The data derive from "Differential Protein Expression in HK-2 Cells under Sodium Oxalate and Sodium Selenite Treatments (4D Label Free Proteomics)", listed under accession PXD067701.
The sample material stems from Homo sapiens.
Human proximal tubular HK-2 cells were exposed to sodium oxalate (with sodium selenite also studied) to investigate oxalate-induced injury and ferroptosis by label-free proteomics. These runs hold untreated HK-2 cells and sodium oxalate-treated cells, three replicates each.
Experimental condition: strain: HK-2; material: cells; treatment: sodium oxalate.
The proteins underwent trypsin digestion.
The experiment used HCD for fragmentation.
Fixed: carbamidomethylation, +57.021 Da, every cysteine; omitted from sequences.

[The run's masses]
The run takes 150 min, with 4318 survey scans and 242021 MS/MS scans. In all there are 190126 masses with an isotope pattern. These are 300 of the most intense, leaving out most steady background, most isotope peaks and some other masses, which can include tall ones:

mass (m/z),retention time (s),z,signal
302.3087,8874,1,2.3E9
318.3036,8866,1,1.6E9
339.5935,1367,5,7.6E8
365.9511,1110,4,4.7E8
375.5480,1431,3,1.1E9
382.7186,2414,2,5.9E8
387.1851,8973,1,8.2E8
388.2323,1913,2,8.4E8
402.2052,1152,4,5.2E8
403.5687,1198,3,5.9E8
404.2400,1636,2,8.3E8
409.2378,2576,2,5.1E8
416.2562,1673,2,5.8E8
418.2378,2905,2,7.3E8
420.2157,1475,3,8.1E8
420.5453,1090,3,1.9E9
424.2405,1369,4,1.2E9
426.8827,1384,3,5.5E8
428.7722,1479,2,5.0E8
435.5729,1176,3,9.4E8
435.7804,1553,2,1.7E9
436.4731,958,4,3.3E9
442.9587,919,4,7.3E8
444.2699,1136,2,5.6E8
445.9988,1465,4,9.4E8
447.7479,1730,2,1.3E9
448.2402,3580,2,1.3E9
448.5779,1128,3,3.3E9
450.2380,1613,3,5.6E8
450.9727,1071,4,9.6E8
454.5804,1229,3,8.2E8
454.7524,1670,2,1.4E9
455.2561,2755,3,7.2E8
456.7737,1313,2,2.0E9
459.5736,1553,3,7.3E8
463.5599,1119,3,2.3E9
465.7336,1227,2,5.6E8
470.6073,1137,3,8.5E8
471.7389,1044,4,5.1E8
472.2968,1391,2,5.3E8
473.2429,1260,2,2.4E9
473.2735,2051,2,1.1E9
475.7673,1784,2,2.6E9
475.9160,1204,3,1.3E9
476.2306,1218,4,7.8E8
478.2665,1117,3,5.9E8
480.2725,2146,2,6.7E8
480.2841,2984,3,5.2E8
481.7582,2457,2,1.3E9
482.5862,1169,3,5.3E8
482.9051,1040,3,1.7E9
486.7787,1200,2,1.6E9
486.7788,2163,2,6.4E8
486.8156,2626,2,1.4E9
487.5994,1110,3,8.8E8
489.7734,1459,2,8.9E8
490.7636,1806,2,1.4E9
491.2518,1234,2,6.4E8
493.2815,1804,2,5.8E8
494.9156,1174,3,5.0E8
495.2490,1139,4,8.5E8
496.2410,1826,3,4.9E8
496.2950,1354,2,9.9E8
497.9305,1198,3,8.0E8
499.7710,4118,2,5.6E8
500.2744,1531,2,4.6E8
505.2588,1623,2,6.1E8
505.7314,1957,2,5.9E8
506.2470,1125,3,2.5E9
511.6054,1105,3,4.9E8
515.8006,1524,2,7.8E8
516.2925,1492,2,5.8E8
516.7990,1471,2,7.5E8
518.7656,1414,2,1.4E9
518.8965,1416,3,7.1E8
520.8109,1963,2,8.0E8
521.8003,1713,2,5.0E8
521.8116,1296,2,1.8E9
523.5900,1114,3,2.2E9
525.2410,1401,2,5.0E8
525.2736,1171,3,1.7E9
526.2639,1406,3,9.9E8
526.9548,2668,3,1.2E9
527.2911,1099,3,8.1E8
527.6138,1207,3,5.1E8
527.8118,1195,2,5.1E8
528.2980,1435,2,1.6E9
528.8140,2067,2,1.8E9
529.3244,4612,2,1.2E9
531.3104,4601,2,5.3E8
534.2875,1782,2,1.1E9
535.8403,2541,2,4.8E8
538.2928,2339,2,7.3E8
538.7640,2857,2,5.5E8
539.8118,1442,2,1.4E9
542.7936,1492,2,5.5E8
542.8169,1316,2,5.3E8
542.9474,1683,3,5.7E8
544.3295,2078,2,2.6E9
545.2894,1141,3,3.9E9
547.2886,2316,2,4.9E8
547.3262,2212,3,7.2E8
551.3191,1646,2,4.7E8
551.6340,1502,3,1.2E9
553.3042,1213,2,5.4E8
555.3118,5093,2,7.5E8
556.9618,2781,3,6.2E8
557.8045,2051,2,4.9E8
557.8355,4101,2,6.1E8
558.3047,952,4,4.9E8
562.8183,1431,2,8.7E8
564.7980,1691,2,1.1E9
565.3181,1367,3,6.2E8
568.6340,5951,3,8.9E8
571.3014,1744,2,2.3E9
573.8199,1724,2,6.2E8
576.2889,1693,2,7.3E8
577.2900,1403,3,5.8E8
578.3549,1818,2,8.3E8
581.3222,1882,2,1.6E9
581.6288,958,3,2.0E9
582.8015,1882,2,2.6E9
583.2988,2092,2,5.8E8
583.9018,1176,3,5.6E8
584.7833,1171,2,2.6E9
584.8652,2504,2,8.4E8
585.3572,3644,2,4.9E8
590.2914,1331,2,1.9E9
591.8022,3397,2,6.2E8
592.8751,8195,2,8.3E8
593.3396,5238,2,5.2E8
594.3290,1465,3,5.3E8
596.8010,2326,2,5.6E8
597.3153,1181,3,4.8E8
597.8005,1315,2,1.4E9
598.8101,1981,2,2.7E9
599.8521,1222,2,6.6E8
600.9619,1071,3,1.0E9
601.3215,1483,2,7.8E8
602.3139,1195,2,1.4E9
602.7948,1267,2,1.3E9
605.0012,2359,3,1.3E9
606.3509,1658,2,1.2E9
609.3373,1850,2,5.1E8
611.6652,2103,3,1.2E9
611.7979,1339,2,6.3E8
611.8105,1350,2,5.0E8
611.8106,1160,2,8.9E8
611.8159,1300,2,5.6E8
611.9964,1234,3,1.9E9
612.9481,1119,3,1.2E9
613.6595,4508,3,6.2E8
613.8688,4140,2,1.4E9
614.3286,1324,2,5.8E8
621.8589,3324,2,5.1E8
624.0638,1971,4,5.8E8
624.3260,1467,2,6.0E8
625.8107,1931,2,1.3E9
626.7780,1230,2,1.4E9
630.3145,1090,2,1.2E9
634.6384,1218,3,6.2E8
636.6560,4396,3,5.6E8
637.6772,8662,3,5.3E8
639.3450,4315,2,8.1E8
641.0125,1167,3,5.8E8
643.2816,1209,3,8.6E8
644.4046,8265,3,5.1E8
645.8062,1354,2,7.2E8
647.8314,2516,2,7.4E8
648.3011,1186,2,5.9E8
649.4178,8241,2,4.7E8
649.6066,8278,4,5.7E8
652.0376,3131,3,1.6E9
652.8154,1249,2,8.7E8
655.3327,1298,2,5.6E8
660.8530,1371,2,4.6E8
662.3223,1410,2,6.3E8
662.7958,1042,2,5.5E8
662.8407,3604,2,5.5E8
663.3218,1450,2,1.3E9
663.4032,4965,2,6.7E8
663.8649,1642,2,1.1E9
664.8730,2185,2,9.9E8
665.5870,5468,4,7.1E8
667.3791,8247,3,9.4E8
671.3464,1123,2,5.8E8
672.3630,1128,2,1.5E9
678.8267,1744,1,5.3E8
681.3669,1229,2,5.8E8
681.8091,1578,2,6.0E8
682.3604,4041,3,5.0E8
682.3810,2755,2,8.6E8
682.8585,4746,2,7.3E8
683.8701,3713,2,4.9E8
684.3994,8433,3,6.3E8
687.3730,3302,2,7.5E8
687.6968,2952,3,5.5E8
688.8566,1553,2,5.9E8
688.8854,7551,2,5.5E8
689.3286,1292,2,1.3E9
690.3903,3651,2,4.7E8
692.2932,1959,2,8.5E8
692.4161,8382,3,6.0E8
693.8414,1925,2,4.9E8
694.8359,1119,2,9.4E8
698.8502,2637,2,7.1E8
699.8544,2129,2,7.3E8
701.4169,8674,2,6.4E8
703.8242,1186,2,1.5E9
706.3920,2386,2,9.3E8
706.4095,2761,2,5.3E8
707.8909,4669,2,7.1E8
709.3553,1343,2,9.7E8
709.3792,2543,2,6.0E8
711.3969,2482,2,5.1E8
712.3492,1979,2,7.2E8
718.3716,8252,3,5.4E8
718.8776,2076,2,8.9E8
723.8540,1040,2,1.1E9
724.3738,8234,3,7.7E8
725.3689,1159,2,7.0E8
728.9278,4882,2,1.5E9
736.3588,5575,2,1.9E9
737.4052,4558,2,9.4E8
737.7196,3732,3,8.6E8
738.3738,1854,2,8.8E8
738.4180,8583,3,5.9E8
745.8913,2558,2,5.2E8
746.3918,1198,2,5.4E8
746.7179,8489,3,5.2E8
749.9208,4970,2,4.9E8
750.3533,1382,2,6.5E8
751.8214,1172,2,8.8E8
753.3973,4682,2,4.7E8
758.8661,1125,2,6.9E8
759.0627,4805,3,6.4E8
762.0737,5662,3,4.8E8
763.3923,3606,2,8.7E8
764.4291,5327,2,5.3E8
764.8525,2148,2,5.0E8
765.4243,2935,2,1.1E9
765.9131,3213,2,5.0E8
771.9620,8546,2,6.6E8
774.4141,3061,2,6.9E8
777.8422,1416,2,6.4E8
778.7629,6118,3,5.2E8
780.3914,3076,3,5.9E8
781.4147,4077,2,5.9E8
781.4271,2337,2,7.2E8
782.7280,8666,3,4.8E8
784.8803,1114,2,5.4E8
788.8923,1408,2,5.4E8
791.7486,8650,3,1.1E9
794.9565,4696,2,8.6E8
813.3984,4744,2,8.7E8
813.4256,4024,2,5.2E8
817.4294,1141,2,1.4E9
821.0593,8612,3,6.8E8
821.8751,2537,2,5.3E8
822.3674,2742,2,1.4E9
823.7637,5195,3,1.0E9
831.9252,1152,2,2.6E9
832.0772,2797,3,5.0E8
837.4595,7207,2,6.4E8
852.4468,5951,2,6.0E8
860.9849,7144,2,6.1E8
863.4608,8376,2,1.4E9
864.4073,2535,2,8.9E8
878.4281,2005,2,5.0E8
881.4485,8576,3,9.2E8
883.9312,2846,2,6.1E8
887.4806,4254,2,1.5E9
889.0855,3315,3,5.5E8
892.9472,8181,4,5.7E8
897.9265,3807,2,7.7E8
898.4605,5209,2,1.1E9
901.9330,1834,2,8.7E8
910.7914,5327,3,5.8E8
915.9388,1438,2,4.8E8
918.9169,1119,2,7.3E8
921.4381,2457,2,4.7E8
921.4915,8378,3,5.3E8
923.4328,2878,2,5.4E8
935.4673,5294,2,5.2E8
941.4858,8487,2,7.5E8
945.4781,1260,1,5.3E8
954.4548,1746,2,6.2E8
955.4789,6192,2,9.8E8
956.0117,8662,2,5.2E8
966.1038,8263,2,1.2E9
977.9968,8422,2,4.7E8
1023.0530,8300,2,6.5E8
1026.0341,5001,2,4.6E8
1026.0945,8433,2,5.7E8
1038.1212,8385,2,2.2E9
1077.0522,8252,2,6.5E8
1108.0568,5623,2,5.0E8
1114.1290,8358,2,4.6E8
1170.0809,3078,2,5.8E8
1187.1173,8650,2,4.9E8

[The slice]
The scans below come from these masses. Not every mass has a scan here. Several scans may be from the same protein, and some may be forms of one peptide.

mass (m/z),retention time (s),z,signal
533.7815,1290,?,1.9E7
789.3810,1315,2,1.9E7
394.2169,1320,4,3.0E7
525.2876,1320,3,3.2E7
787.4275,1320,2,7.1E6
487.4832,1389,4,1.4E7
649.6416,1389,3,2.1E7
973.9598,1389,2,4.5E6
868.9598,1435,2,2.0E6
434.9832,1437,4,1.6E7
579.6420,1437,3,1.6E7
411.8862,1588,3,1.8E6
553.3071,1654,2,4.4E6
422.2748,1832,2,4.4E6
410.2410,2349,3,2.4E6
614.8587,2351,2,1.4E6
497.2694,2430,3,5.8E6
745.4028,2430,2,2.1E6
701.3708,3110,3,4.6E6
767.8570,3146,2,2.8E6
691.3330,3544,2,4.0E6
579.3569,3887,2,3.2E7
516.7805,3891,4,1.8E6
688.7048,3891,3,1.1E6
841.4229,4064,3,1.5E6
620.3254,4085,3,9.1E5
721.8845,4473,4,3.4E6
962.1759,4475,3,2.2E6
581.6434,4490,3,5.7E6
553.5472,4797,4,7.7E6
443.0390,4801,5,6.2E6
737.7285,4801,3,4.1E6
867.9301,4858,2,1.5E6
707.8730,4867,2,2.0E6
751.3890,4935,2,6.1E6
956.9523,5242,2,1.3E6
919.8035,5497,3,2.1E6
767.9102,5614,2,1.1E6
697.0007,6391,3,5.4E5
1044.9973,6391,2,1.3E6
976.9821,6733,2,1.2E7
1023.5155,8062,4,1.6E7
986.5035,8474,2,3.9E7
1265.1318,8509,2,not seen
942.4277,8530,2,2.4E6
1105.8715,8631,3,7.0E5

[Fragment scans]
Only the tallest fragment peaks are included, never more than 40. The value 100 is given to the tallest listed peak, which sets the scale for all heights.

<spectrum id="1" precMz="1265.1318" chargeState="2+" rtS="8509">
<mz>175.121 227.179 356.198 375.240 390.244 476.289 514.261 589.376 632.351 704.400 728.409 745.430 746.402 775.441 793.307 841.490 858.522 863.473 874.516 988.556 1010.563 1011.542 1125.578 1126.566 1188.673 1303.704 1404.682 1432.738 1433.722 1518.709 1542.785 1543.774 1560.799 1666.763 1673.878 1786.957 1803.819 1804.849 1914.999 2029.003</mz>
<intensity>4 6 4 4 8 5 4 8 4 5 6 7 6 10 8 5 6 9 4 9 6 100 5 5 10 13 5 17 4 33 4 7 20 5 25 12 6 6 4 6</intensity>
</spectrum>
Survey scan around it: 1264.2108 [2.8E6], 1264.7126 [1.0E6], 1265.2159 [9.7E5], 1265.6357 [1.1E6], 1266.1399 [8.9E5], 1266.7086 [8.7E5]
First choice: LGIDDLVHFDFMDPPAPETLMR (highly likely)
Fragment matches:
1011.542 y9
1518.709 b13
863.473 b8
1803.819 y15
746.402 y6
1666.763 y14
1404.682 y12
1125.578 b10
1126.566 y10
175.121 y1
514.261 b5

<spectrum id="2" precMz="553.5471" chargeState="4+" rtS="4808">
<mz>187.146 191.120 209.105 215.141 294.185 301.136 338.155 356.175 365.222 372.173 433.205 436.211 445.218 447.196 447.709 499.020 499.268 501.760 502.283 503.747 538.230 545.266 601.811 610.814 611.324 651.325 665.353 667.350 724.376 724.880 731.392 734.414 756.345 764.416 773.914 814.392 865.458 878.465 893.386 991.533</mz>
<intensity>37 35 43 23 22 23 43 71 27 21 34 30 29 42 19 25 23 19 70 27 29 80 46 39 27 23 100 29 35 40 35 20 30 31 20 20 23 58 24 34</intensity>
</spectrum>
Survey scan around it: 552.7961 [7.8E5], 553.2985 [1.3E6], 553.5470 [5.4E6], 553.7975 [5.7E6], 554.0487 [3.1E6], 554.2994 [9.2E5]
First choice: FAHIDGDHLTLLNVYHAFK (almost certain)
Fragment matches:
665.353 y5
545.266 b10-18(2+)
356.175 b3
502.283 y4
878.465 y7
601.811 b11-18(2+)
209.105 internal-AH
724.880 b13(2+) isotope
610.814 b11(2+)
187.146 internal-LT-28
724.376 b13(2+)
191.120 a2
764.416 y6
756.345 b7
667.350 b12(2+)
365.222 y3
503.747 b9(2+)
499.020 y17(4+)
499.268 y17(4+) isotope
215.141 internal-LT
294.185 y2
372.173 internal-YHA
773.914 b14(2+)

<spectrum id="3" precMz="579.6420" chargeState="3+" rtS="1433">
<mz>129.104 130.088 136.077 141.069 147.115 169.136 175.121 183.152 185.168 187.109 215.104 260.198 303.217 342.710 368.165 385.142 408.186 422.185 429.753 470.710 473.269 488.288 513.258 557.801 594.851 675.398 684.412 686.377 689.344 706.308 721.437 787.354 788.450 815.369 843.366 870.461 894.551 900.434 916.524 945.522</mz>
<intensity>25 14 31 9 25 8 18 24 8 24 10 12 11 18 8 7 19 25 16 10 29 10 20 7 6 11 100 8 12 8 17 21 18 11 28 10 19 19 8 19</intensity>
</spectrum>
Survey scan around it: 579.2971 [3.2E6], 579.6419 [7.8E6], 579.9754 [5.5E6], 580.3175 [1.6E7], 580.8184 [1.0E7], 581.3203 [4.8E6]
First choice: YGAHNYHPLPVALER (highly likely)
Fragment matches:
684.412 y6
136.077 Y immonium
843.366 b7
422.185 b7(2+)
894.551 y8
175.121 y1
342.710 y6(2+)
815.369 a7
470.710 b8(2+)
488.288 y4
215.104 b4(2+)
706.308 b6

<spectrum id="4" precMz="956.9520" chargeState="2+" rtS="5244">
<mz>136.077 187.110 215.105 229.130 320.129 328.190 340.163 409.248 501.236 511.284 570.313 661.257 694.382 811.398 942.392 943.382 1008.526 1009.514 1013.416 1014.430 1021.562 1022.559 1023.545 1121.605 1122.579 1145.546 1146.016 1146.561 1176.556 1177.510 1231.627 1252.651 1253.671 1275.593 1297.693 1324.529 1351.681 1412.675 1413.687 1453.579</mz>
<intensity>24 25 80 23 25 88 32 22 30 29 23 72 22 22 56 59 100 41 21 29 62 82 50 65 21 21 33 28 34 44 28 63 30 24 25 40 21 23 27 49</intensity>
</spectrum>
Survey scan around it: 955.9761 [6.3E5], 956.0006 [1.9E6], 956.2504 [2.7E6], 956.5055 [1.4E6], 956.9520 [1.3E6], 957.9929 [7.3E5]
First choice: ADEMDVMLGQEVGYSIR (more likely than not)
Fragment matches:
1008.526 y9
661.257 b6
1121.605 y10
1252.651 y11
136.077 Y immonium
694.382 y6

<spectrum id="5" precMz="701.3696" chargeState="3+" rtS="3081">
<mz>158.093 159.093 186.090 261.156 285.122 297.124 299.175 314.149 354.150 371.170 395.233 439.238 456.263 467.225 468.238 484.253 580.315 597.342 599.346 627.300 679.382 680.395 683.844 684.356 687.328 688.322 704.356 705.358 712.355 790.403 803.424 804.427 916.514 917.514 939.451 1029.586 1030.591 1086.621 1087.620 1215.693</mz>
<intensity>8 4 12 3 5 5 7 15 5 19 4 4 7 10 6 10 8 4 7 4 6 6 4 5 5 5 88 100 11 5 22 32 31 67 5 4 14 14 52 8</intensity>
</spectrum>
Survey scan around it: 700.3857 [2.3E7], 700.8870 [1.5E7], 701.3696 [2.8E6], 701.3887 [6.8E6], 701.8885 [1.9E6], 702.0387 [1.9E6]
First choice: SRPSFHPLSDELVNYVNK (highly likely)
Fragment matches:
712.355 b6
684.356 a6
790.403 b14(2+)
683.844 b12(2+)
627.300 b11(2+)
261.156 y2

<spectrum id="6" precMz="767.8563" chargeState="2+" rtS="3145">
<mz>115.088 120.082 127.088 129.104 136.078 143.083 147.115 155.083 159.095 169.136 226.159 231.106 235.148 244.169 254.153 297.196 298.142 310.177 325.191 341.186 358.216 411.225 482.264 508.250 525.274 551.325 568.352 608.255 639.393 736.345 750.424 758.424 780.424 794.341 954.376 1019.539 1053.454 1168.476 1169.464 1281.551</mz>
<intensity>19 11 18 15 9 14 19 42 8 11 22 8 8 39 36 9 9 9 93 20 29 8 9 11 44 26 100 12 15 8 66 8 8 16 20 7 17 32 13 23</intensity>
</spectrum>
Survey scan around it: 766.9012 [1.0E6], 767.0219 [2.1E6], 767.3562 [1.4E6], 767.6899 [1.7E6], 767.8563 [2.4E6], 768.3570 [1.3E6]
First choice: GPVLDVCWSDDGSK (almost certain)
Fragment matches:
155.083 b2
254.153 b3
1168.476 y10
1281.551 y11
226.159 a3
954.376 y8
147.115 y1
127.088 a2
1053.454 y9
794.341 y7
129.104 y1-18
608.255 y6
482.264 b5
159.095 W immonium

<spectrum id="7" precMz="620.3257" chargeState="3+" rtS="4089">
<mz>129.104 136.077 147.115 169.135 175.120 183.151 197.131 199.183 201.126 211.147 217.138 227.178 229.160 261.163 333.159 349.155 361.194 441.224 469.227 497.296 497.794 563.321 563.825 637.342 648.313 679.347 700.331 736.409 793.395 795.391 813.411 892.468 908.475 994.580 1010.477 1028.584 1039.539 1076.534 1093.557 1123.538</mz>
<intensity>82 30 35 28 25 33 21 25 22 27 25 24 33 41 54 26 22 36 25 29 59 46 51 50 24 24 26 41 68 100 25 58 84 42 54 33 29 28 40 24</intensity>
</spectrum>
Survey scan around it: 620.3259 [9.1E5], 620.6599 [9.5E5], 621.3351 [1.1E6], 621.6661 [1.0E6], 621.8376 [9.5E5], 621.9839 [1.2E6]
First choice: PSFHPLSDELVNYVNK (highly likely)
Fragment matches:
129.104 y1-18
1010.477 b9
637.342 y5
261.163 y2
736.409 y6
1093.557 y9
441.224 b8(2+)
147.115 y1
136.077 Y immonium
1076.534 y9-17
469.227 b4
1123.538 b10
679.347 b6

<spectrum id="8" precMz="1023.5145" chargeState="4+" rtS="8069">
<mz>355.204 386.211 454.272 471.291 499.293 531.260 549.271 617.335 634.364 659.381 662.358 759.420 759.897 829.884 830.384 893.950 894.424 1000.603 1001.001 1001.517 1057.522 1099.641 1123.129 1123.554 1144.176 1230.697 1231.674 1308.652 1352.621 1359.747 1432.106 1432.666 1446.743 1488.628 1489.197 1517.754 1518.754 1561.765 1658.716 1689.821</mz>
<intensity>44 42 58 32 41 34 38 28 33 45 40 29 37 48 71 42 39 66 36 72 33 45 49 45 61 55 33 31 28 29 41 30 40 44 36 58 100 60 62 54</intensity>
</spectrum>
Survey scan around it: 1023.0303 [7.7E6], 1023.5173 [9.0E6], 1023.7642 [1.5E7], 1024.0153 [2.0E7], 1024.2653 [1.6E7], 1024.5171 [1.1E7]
First choice: ALSGGLYPVSAVLCDDDIMLTIKPGEHGSTYGGNPLGCR (about even)
Fragment matches:
830.384 y8
1658.716 y16
454.272 internal-PVSAV
829.884 y16(2+)
355.204 internal-PVSA
386.211 b5
499.293 b6
662.358 b7
1446.743 b28-18(2+)
1001.001 y19(2+)
1057.522 y20(2+)
634.364 a7
759.420 b8

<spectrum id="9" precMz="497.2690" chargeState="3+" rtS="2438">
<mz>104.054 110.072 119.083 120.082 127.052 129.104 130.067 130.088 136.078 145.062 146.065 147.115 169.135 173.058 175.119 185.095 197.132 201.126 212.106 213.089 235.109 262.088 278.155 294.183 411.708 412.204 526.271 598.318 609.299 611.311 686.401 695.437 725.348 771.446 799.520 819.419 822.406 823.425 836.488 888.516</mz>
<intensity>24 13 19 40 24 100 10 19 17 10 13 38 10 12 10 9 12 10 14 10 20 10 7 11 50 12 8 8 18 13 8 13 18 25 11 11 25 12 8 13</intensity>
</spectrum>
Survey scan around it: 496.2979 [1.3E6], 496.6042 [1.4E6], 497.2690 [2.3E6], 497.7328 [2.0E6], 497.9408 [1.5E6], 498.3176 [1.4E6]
First choice: TCTDIKPEWLVK (highly likely)
Fragment matches:
129.104 y1-18
147.115 y1
771.446 y6
130.088 y1-17
262.088 b2

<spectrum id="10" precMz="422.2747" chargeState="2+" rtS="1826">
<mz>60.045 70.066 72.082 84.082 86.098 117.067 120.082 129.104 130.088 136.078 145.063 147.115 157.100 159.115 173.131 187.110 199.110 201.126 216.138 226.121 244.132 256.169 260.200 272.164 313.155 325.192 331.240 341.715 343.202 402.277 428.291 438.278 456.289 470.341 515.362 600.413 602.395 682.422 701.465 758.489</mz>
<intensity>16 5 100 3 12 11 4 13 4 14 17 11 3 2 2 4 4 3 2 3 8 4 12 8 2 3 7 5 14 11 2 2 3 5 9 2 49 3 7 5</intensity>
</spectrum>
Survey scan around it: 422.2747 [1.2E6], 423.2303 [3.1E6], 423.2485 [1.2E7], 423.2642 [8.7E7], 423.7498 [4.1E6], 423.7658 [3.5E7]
First choice: GSVVLQLK (almost certain)
Fragment matches:
72.082 V immonium
145.063 b2
60.045 S immonium
343.202 b4
129.104 y1-18
86.098 L/I immonium
260.200 y2
117.067 a2
147.115 y1
244.132 b3
130.088 y1-17
187.110 internal-SV
84.082 K-17 immonium
325.192 b4-18
456.289 b5
226.121 b3-18
159.115 internal-SV-28
216.138 a3
438.278 b5-18
600.413 y5
428.291 a5

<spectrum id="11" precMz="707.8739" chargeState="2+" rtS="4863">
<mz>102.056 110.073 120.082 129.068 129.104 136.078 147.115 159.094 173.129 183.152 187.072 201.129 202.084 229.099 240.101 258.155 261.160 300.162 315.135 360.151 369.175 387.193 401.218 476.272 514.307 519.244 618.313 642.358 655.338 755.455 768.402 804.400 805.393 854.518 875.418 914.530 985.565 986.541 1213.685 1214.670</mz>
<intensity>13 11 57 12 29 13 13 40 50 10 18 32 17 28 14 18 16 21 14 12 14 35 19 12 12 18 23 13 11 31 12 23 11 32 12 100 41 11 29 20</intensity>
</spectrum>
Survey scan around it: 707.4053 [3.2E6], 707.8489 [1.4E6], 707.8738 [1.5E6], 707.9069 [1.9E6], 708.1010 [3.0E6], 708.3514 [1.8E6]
First choice: SNPMMVLQLPER (almost certain)
Fragment matches:
985.565 y8
854.518 y7
755.455 y6
401.218 y3
202.084 b2
642.358 y5
102.056 E immonium
514.307 y4
655.338 y11-18(2+)

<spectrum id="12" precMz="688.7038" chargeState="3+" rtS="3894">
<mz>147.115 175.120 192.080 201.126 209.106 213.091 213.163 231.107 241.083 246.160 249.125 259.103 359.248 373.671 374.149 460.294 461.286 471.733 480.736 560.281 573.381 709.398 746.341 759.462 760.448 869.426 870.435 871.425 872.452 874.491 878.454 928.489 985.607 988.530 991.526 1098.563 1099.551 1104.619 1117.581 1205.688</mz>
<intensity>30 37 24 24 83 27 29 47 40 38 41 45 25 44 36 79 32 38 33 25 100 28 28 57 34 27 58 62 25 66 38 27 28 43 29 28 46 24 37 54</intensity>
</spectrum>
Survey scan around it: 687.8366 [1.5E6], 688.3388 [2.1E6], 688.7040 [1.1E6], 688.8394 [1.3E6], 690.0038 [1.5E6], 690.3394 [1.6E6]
Compared with scan 2, the neutral mass is about 147.07 Da lighter. Shared peaks include scan 2's y7. Shifted by that mass: scan 2's b3 to 209.106 (b2 here), y2 to 147.115 (y1 here).
First choice: AHIDGDHLTLLNVYHAFK (highly likely)
Fragment matches:
209.106 b2
1205.688 y10
373.671 b7(2+)
988.530 y17-17(2+)
471.733 b9-18(2+)
878.454 y7
480.736 b9(2+)
147.115 y1
991.526 y8
746.341 b7
928.489 y16(2+)
1104.619 y9

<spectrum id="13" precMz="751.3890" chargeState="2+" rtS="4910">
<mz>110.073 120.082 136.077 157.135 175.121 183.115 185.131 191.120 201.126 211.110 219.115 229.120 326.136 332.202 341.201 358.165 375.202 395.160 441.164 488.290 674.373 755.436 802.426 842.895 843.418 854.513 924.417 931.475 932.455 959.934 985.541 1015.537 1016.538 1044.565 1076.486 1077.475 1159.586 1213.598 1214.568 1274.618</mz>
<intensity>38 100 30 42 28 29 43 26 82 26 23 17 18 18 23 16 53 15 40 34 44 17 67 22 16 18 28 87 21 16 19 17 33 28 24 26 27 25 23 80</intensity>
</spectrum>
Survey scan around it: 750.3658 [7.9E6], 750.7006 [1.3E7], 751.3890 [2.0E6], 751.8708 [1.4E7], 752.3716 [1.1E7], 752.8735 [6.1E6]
First choice: SSNPMMVLQLPER (highly likely)
Fragment matches:
175.121 y1
985.541 y8
854.513 y7
755.436 y6

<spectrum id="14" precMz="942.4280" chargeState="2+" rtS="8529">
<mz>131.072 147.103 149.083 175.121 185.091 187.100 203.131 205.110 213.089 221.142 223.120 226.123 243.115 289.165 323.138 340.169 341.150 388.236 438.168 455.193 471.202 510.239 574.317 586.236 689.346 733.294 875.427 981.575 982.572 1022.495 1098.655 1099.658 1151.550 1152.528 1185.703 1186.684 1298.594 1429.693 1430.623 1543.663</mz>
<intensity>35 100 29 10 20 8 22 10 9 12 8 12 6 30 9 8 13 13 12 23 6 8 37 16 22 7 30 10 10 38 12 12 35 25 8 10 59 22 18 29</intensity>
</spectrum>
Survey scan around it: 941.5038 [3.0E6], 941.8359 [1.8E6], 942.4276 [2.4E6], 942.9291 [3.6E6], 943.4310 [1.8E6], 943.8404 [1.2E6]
First choice: DPQNMFEFWDWVGGR (almost certain)
Fragment matches:
1022.495 y8
574.317 y5
1151.550 y9
875.427 y7
289.165 y3
455.193 b4
689.346 y6
185.091 a2
586.236 b5
388.236 y4
341.150 b3
226.123 internal-PQ
438.168 b4-17
175.121 y1
323.138 b3-18
213.089 b2

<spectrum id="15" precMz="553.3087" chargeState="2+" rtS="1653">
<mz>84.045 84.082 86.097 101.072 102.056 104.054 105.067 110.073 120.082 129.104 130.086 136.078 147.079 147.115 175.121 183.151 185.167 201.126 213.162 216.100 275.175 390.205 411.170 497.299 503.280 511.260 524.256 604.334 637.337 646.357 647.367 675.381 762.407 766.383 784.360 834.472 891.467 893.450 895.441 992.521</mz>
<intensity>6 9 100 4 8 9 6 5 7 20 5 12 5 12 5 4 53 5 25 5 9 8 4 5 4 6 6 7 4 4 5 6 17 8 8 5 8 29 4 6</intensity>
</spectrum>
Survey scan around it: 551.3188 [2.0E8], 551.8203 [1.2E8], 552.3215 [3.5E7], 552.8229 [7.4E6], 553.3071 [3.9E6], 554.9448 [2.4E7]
First choice: IVMSATLDAGK (almost certain)
Fragment matches:
86.097 L/I immonium
185.167 a2
893.450 y9
213.162 b2
129.104 y1-18
762.407 y8
147.115 y1
275.175 y3
104.054 M immonium
84.082 K-17 immonium
390.205 y4
604.334 y6
675.381 y7
992.521 y10
130.086 y1-17

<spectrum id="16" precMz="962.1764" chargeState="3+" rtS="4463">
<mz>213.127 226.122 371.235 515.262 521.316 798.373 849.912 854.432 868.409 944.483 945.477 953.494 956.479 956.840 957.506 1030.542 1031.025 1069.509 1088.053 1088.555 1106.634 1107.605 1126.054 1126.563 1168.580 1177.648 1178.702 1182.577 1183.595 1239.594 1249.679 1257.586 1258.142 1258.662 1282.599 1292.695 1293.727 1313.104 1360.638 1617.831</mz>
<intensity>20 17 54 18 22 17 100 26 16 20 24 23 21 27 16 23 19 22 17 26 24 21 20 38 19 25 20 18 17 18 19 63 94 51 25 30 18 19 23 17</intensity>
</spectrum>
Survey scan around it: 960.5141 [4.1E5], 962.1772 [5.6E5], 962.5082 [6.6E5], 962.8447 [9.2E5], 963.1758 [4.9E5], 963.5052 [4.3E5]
First choice: KIEPELDGSAQVTSHDASTNGLINFIK (highly likely)
Fragment matches:
371.235 b3
1126.563 b22(2+) isotope
1292.695 y12
854.432 b16(2+)
1088.555 y21(2+) isotope
1177.648 y11
1106.634 y10
1030.542 y20(2+)
521.316 y4
1069.509 b21(2+)
956.479 p-17(3+)
1126.054 b22(2+)
1168.580 b11
1182.577 b23(2+)
1239.594 b24(2+)
1617.831 y15
1088.053 y21(2+)

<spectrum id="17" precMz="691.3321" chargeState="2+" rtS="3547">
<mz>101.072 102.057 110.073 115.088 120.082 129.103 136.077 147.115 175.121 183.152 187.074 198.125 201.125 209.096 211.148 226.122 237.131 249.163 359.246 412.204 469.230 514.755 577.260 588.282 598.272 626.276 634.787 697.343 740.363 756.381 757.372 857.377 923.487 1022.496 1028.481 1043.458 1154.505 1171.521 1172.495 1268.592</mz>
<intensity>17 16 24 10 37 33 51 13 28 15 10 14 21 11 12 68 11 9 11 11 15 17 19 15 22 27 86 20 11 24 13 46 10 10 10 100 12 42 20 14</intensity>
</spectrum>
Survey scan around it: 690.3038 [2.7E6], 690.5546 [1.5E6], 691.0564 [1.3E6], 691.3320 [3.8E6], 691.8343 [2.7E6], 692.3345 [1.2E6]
First choice: IPQWCVEYMR (almost certain)
Fragment matches:
1043.458 y7
634.787 y9(2+)
226.122 internal-PQ
136.077 Y immonium
857.377 y6
1171.521 y8
175.121 y1
626.276 y9-17(2+)
598.272 y4
697.343 y5
577.260 y8-18(2+)
101.072 Q immonium
102.057 E immonium
469.230 y3
183.152 a2
198.125 internal-PQ-28
211.148 b2
1154.505 y8-17
412.204 internal-PQW

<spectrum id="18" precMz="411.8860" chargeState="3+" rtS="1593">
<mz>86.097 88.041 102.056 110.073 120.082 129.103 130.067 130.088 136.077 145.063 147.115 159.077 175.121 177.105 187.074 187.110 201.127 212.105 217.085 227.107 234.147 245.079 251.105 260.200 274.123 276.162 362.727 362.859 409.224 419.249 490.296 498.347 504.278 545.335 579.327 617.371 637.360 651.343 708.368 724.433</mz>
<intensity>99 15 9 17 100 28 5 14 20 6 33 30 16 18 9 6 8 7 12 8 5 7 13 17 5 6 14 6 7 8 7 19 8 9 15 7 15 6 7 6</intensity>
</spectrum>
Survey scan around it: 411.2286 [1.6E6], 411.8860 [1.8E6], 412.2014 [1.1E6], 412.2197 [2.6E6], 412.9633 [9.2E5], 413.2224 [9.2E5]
First choice: no reliable match

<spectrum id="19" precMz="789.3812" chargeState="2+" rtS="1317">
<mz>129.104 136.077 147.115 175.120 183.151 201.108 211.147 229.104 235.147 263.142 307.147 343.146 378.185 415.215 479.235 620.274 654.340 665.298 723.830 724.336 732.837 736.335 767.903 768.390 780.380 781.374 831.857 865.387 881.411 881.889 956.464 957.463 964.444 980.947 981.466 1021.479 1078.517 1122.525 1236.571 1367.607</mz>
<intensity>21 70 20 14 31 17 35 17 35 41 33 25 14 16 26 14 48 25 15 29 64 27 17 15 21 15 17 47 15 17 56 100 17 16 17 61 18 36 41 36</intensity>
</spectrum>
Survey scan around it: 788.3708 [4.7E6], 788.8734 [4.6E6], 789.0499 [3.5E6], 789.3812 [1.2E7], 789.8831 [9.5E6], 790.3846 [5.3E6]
First choice: LPMNTGVEAGETACK (almost certain)
Fragment matches:
732.837 y14(2+)
1021.479 y10
865.387 y8
1236.571 y12
1122.525 y11
1367.607 y13
211.147 b2
307.147 y2
183.151 a2
736.335 y7
479.235 y4
665.298 y6
343.146 internal-PMN
780.380 p-18(2+)
129.104 y1-18
147.115 y1
229.104 internal-PM
964.444 y9
201.108 internal-PM-28
723.830 y14-18(2+)
378.185 y3

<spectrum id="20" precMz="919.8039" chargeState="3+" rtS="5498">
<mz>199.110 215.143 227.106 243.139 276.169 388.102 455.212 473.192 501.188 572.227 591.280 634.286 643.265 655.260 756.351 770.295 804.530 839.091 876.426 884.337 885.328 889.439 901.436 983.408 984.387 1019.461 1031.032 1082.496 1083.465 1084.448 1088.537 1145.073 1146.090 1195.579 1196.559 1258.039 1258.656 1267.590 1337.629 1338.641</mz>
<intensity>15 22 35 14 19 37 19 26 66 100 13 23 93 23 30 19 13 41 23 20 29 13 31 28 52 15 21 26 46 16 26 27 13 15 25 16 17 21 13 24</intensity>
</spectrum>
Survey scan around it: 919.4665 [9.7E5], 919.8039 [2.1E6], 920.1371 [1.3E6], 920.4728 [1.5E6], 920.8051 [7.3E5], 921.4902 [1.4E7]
First choice: IEPELDGSAQVTSHDASTN(deam)GLINFIK (about even) / IEPELDGSAQVTSHDASTNGLIN(deam)FIK (less likely)
Fragment matches under the best match:
1145.073 y22(2+)
1088.537 y21(2+)
1031.032 y20(2+)
243.139 b2

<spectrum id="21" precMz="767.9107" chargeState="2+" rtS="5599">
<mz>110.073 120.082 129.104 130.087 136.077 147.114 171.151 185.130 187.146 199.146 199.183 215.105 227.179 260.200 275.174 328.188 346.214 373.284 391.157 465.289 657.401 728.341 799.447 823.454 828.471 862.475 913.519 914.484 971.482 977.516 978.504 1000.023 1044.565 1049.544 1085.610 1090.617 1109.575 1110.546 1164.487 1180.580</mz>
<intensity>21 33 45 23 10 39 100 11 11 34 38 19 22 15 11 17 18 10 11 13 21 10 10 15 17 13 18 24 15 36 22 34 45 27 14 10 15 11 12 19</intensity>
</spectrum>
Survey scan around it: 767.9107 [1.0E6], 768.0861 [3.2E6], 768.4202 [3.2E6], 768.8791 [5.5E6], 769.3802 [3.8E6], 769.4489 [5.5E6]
First choice: DVIYPMAVVATAER (less likely)
Fragment matches:
1044.565 y10
215.105 b2
328.188 b3
136.077 Y immonium

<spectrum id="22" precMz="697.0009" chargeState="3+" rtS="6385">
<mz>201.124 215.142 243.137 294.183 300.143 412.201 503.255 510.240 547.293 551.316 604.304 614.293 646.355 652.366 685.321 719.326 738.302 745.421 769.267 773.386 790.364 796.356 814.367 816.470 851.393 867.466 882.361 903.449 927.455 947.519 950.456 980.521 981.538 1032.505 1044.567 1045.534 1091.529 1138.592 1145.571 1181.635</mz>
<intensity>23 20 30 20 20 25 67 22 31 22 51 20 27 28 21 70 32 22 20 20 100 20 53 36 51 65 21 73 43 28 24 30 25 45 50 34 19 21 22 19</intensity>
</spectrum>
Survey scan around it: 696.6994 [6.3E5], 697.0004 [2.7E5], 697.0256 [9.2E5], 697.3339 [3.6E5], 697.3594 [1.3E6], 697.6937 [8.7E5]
First choice: CYCADVIYPMAVVATAER (highly likely)
Fragment matches:
604.304 y11(2+)
1044.567 y10
816.470 y8
547.293 y5
947.519 y9
646.355 y6
745.421 y7
882.361 b7
769.267 b6

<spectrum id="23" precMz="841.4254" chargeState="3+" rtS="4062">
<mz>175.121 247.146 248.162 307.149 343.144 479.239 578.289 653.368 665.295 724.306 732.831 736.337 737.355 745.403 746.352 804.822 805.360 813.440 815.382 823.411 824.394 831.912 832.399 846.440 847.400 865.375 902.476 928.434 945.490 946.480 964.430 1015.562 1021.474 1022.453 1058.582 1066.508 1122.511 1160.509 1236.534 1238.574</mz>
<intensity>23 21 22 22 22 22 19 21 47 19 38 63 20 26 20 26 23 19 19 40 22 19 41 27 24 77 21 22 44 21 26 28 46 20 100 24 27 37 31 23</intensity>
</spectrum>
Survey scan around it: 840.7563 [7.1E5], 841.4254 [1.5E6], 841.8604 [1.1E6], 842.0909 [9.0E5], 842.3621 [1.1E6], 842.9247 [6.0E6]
Compared with scan 19, this peptide measures about 944.51 Da heavier. The peaks in common include scan 19's y2, y6, y7, y8, y9, y10, y11 and y14(2+).
First choice: LFNYHK(carb)VLPMNTGVEAGETACK (highly likely) / (carb)-LFNYHKVLPMNTGVEAGETACK (less likely)
Fragment matches under the best match:
1058.582 b8
865.375 y8
736.337 y7
665.295 y6
1021.474 y10
945.490 b7
732.831 y14(2+)
1236.534 y12
846.440 b6
1122.511 y11
964.430 y9
343.144 internal-PMN
307.149 y2
724.306 y14-17(2+)

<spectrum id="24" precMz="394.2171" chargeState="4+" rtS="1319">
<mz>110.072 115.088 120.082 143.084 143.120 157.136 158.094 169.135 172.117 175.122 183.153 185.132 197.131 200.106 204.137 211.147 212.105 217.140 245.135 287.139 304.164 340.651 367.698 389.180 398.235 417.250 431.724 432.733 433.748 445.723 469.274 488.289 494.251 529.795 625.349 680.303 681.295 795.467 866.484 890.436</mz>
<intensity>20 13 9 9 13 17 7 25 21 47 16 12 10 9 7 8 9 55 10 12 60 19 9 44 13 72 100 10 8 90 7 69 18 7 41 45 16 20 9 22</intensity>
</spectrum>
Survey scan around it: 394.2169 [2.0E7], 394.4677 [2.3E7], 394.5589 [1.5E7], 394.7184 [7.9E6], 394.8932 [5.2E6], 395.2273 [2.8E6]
Relative to scan 3, the neutral mass is about 163.06 Da lighter. Shared peaks include scan 3's y1 and y4. Shifted by that mass, divided by the ion's charge: that scan's b7 to 680.303 (b6 here), b7(2+) to 340.651 (b6(2+) here), b8(2+) to 389.180 (b7(2+) here).
First choice: GAHNYHPLPVALER (almost certain)
Fragment matches:
445.723 b8(2+)
417.250 y3
488.289 y4
304.164 y2
175.122 y1
680.303 b6
389.180 b7(2+)
169.135 internal-PV-28
890.436 b8
110.072 H immonium
340.651 b6(2+)
494.251 b9(2+)
157.136 internal-AL-28
183.153 internal-PL-28
185.132 internal-AL
287.139 y2-17
197.131 internal-PV
211.147 internal-PL
158.094 y1-17

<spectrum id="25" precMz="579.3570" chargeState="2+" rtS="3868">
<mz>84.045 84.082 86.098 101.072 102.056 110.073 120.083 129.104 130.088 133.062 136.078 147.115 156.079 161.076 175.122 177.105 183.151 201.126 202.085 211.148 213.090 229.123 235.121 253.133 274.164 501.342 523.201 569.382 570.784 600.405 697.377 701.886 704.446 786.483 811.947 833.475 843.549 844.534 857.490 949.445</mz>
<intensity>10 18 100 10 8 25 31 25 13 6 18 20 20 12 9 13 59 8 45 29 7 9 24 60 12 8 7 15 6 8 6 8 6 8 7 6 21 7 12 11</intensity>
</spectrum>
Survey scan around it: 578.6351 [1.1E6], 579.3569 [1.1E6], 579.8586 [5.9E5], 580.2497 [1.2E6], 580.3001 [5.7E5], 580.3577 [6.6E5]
First choice: SNLGSVVLQLK (highly likely)
Fragment matches:
86.098 L/I immonium
202.085 b2
147.115 y1
84.082 K-17 immonium
130.088 y1-17
84.045 Q-17 immonium
101.072 Q immonium
501.342 y4
600.405 y5

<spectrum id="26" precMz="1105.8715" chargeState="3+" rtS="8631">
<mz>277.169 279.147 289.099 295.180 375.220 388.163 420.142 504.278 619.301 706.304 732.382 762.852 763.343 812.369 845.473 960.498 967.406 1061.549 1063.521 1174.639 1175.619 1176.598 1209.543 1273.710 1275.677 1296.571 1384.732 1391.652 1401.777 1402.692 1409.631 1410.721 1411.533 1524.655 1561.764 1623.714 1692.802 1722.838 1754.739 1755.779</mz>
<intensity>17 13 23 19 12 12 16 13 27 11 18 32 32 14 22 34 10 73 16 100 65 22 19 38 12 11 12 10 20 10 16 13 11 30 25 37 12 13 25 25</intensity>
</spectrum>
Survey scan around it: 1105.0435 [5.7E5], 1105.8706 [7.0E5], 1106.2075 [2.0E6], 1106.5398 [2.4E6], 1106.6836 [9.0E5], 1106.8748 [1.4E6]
First choice: ITNDCPEHLESIDVMCQVLTDLIDEEVK (almost certain)
Fragment matches:
1174.639 y10
1061.549 y9
1273.710 y11
1623.714 b14
960.498 y8
762.852 b13(2+)
1524.655 b13
619.301 y5
1561.764 y13
1754.739 b15
289.099 internal-CQ
845.473 y7
1401.777 y12
1209.543 b10
732.382 y6
420.142 internal-MCQ
1409.631 b12
812.369 b14(2+)
504.278 y4
1692.802 y14
375.220 y3
1384.732 y12-17
1296.571 b11
1391.652 b12-18
967.406 b8

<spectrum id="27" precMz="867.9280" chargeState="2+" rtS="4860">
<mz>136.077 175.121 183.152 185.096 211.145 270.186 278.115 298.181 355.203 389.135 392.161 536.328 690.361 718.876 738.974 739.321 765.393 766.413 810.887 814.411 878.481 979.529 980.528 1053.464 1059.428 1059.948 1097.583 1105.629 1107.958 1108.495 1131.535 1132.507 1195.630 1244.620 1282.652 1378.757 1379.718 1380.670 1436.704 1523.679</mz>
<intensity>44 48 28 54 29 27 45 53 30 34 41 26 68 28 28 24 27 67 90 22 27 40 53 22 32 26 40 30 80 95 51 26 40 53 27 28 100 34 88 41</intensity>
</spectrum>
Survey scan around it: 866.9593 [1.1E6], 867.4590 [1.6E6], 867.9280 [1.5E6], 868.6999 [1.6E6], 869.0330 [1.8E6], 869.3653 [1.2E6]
First choice: YNNVLGEYEEYITK (more likely than not)
Fragment matches:
1244.620 y10
1131.535 y9
278.115 b2
136.077 Y immonium
392.161 b3

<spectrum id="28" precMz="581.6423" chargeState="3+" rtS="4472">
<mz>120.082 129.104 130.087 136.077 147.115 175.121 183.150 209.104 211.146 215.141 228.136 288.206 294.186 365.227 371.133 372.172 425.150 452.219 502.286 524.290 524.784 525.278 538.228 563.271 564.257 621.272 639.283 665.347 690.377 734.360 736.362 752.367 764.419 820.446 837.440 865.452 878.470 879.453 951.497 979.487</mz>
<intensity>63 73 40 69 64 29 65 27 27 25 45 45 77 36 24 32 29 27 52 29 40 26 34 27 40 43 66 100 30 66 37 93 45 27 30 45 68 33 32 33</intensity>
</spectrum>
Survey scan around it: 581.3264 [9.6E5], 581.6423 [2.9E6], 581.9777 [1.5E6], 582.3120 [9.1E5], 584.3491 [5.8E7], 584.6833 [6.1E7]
Against scan 12, the neutral mass is about 321.18 Da lighter. The peaks in common include scan 12's y1 and y7. Shifted by that mass: that scan's b7 to 425.150 (b4 here).
First choice: DGDHLTLLNVYHAFK (almost certain)
Fragment matches:
665.347 y5
752.367 b7
294.186 y2
129.104 y1-18
136.077 Y immonium
878.470 y7
639.283 b6
734.360 b7-18
147.115 y1
120.082 F immonium
502.286 y4
764.419 y6
865.452 b8
228.136 internal-LN
621.272 b6-18
130.087 y1-17
365.227 y3
538.228 b5
979.487 b9
372.172 internal-YHA
951.497 a9
425.150 b4
524.290 y13(3+)
215.141 internal-LT

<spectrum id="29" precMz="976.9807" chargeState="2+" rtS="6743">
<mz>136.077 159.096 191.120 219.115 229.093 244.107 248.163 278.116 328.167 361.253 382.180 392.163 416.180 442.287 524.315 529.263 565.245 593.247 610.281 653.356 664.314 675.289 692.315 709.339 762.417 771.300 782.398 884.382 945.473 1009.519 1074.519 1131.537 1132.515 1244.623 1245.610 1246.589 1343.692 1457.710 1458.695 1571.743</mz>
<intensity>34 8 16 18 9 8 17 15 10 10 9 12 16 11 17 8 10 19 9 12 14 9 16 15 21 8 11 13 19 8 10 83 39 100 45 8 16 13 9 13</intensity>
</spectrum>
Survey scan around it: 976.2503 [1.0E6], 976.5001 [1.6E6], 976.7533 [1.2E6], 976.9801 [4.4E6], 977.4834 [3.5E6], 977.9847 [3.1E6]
First choice: AFYNNVLGEYEEYITK (almost certain)
Fragment matches:
1244.623 y10
1131.537 y9
136.077 Y immonium
945.473 y7
593.247 b5-17
219.115 b2
248.163 y2
524.315 y4
191.120 a2
1343.692 y11
692.315 b6-17
709.339 b6
278.116 internal-YN
1571.743 y13
1457.710 y12
392.163 internal-YNN
653.356 y5
782.398 y6
328.167 internal-NNV
361.253 y3
1074.519 y8
382.180 b3

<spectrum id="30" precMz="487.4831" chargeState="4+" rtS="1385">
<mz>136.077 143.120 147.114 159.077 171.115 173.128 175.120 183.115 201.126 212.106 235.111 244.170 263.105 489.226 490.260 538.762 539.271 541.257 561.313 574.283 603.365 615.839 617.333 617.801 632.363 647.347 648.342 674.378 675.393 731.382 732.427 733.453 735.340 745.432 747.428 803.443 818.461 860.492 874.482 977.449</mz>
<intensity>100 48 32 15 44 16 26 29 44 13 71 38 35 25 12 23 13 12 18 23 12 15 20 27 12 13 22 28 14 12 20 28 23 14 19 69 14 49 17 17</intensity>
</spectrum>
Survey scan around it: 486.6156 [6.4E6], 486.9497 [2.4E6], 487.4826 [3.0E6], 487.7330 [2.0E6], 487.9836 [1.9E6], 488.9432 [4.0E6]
First choice: DFLSSYSAVNQGHCHPK (almost certain)
Fragment matches:
136.077 Y immonium
235.111 a2
244.170 y2
263.105 b2
147.114 y1
617.801 y11(2+)
489.226 y8(2+)
538.762 y9(2+)
574.283 y10(2+)
735.340 y6
977.449 y8
541.257 y4

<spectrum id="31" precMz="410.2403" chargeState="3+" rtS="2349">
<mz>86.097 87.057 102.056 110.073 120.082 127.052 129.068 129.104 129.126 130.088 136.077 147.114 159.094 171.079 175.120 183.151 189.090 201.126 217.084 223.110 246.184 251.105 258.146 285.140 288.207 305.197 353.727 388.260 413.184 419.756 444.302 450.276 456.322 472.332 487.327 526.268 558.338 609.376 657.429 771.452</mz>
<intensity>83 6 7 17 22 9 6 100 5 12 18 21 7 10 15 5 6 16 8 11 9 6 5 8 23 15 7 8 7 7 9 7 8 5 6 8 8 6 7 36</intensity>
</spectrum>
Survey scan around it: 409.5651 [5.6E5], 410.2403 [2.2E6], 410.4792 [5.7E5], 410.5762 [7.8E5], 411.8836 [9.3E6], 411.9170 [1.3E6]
First choice: TDIKPEWLVK (almost certain)
Fragment matches:
129.104 y1-18
86.097 L/I immonium
771.452 y6
147.114 y1
130.088 y1-17
246.184 y2
217.084 b2
526.268 internal-PEWL
413.184 internal-PEW
102.056 E immonium
159.094 W immonium
450.276 y7(2+)
189.090 a2

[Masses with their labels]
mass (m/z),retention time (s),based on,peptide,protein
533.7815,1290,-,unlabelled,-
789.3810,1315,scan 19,LPMNTGVEAGETACK,OAT
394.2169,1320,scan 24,GAHNYHPLPVALER,OAT
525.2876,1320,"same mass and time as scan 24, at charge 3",GAHNYHPLPVALER,OAT
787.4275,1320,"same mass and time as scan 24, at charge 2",GAHNYHPLPVALER,OAT
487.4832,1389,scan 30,DFLSSYSAVNQGHCHPK,OAT
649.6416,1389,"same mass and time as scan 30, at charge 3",DFLSSYSAVNQGHCHPK,OAT
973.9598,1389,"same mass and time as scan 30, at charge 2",DFLSSYSAVNQGHCHPK,OAT
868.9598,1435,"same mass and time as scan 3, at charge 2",YGAHNYHPLPVALER,OAT
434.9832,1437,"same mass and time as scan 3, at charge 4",YGAHNYHPLPVALER,OAT
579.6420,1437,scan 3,YGAHNYHPLPVALER,OAT
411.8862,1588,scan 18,unlabelled,-
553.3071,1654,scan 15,IVMSATLDAGK,DHX15
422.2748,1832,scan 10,GSVVLQLK,DHX15
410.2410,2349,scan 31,TDIKPEWLVK,DHX15
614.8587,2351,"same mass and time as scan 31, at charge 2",TDIKPEWLVK,DHX15
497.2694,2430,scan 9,TCTDIKPEWLVK,DHX15
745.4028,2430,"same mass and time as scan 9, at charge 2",TCTDIKPEWLVK,DHX15
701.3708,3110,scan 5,SRPSFHPLSDELVNYVNK,CTSB
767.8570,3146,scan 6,GPVLDVCWSDDGSK,RAE1
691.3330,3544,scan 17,IPQWCVEYMR,DHX15
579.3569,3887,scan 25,SNLGSVVLQLK,DHX15
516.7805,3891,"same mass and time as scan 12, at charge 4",AHIDGDHLTLLNVYHAFK,DHX15
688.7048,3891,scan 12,AHIDGDHLTLLNVYHAFK,DHX15
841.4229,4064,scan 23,LFNYHK(carb)VLPMNTGVEAGETACK (site uncertain),OAT
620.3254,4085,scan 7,PSFHPLSDELVNYVNK,CTSB
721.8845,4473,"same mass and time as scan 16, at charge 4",KIEPELDGSAQVTSHDASTNGLINFIK,GPI
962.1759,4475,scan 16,KIEPELDGSAQVTSHDASTNGLINFIK,GPI
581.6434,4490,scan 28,DGDHLTLLNVYHAFK,DHX15
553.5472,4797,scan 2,FAHIDGDHLTLLNVYHAFK,DHX15
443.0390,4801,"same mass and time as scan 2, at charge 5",FAHIDGDHLTLLNVYHAFK,DHX15
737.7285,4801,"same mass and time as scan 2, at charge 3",FAHIDGDHLTLLNVYHAFK,DHX15
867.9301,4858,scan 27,YNNVLGEYEEYITK (uncertain),"OAT, if the peptide is right"
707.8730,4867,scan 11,SNPMMVLQLPER,RAE1
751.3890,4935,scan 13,SSNPMMVLQLPER,RAE1
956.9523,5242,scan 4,ADEMDVMLGQEVGYSIR (uncertain),"DHX15, if the peptide is right"
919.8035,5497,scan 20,IEPELDGSAQVTSHDASTN(deam)GLINFIK (only a guess),"GPI, if the peptide is right"
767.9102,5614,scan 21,DVIYPMAVVATAER (only a guess),"RAE1, if the peptide is right"
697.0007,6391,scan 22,CYCADVIYPMAVVATAER,RAE1
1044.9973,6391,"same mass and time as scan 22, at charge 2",CYCADVIYPMAVVATAER,RAE1
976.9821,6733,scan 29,AFYNNVLGEYEEYITK,OAT
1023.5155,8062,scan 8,ALSGGLYPVSAVLCDDDIMLTIKPGEHGSTYGGNPLGCR (uncertain),"OAT, if the peptide is right"
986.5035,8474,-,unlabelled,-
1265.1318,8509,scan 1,LGIDDLVHFDFMDPPAPETLMR,DHX15
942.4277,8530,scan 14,DPQNMFEFWDWVGGR,GPI
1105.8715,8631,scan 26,ITNDCPEHLESIDVMCQVLTDLIDEEVK,LYPLAL1

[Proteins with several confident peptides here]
- Scans 1, 2, 9, 10, 12, 15, 17, 25, 28 and 31: 10 peptides of ATP-dependent RNA helicase DHX15 (DHX15, O43143). These scans cover residues 170-179, 289-299, 505-515, 517-538, 617-635 and 749-760 of its 795 residues. Scan 4 may belong here too.
- Scans 3, 19, 23, 24, 29 and 30: 6 peptides of Ornithine aminotransferase, mitochondrial (OAT, P04181). These scans cover residues 50-64, 80-96 and 114-151 of its 439 residues. Scans 8 and 27 may belong here too.
- Scans 5 and 7: 2 peptides of Cathepsin B (CTSB, P07858). These scans cover residues 19-36 of its 339 residues.
- Scans 6, 11, 13 and 22: 4 peptides of mRNA export factor RAE1 (RAE1, P78406). These scans cover residues 87-100 and 160-190 of its 368 residues. Scan 21 may belong here too.
- Scans 14 and 16: 2 peptides of Glucose-6-phosphate isomerase (GPI, P06744). These scans cover residues 259-273 and 524-550 of its 558 residues. Scan 20 may belong here too.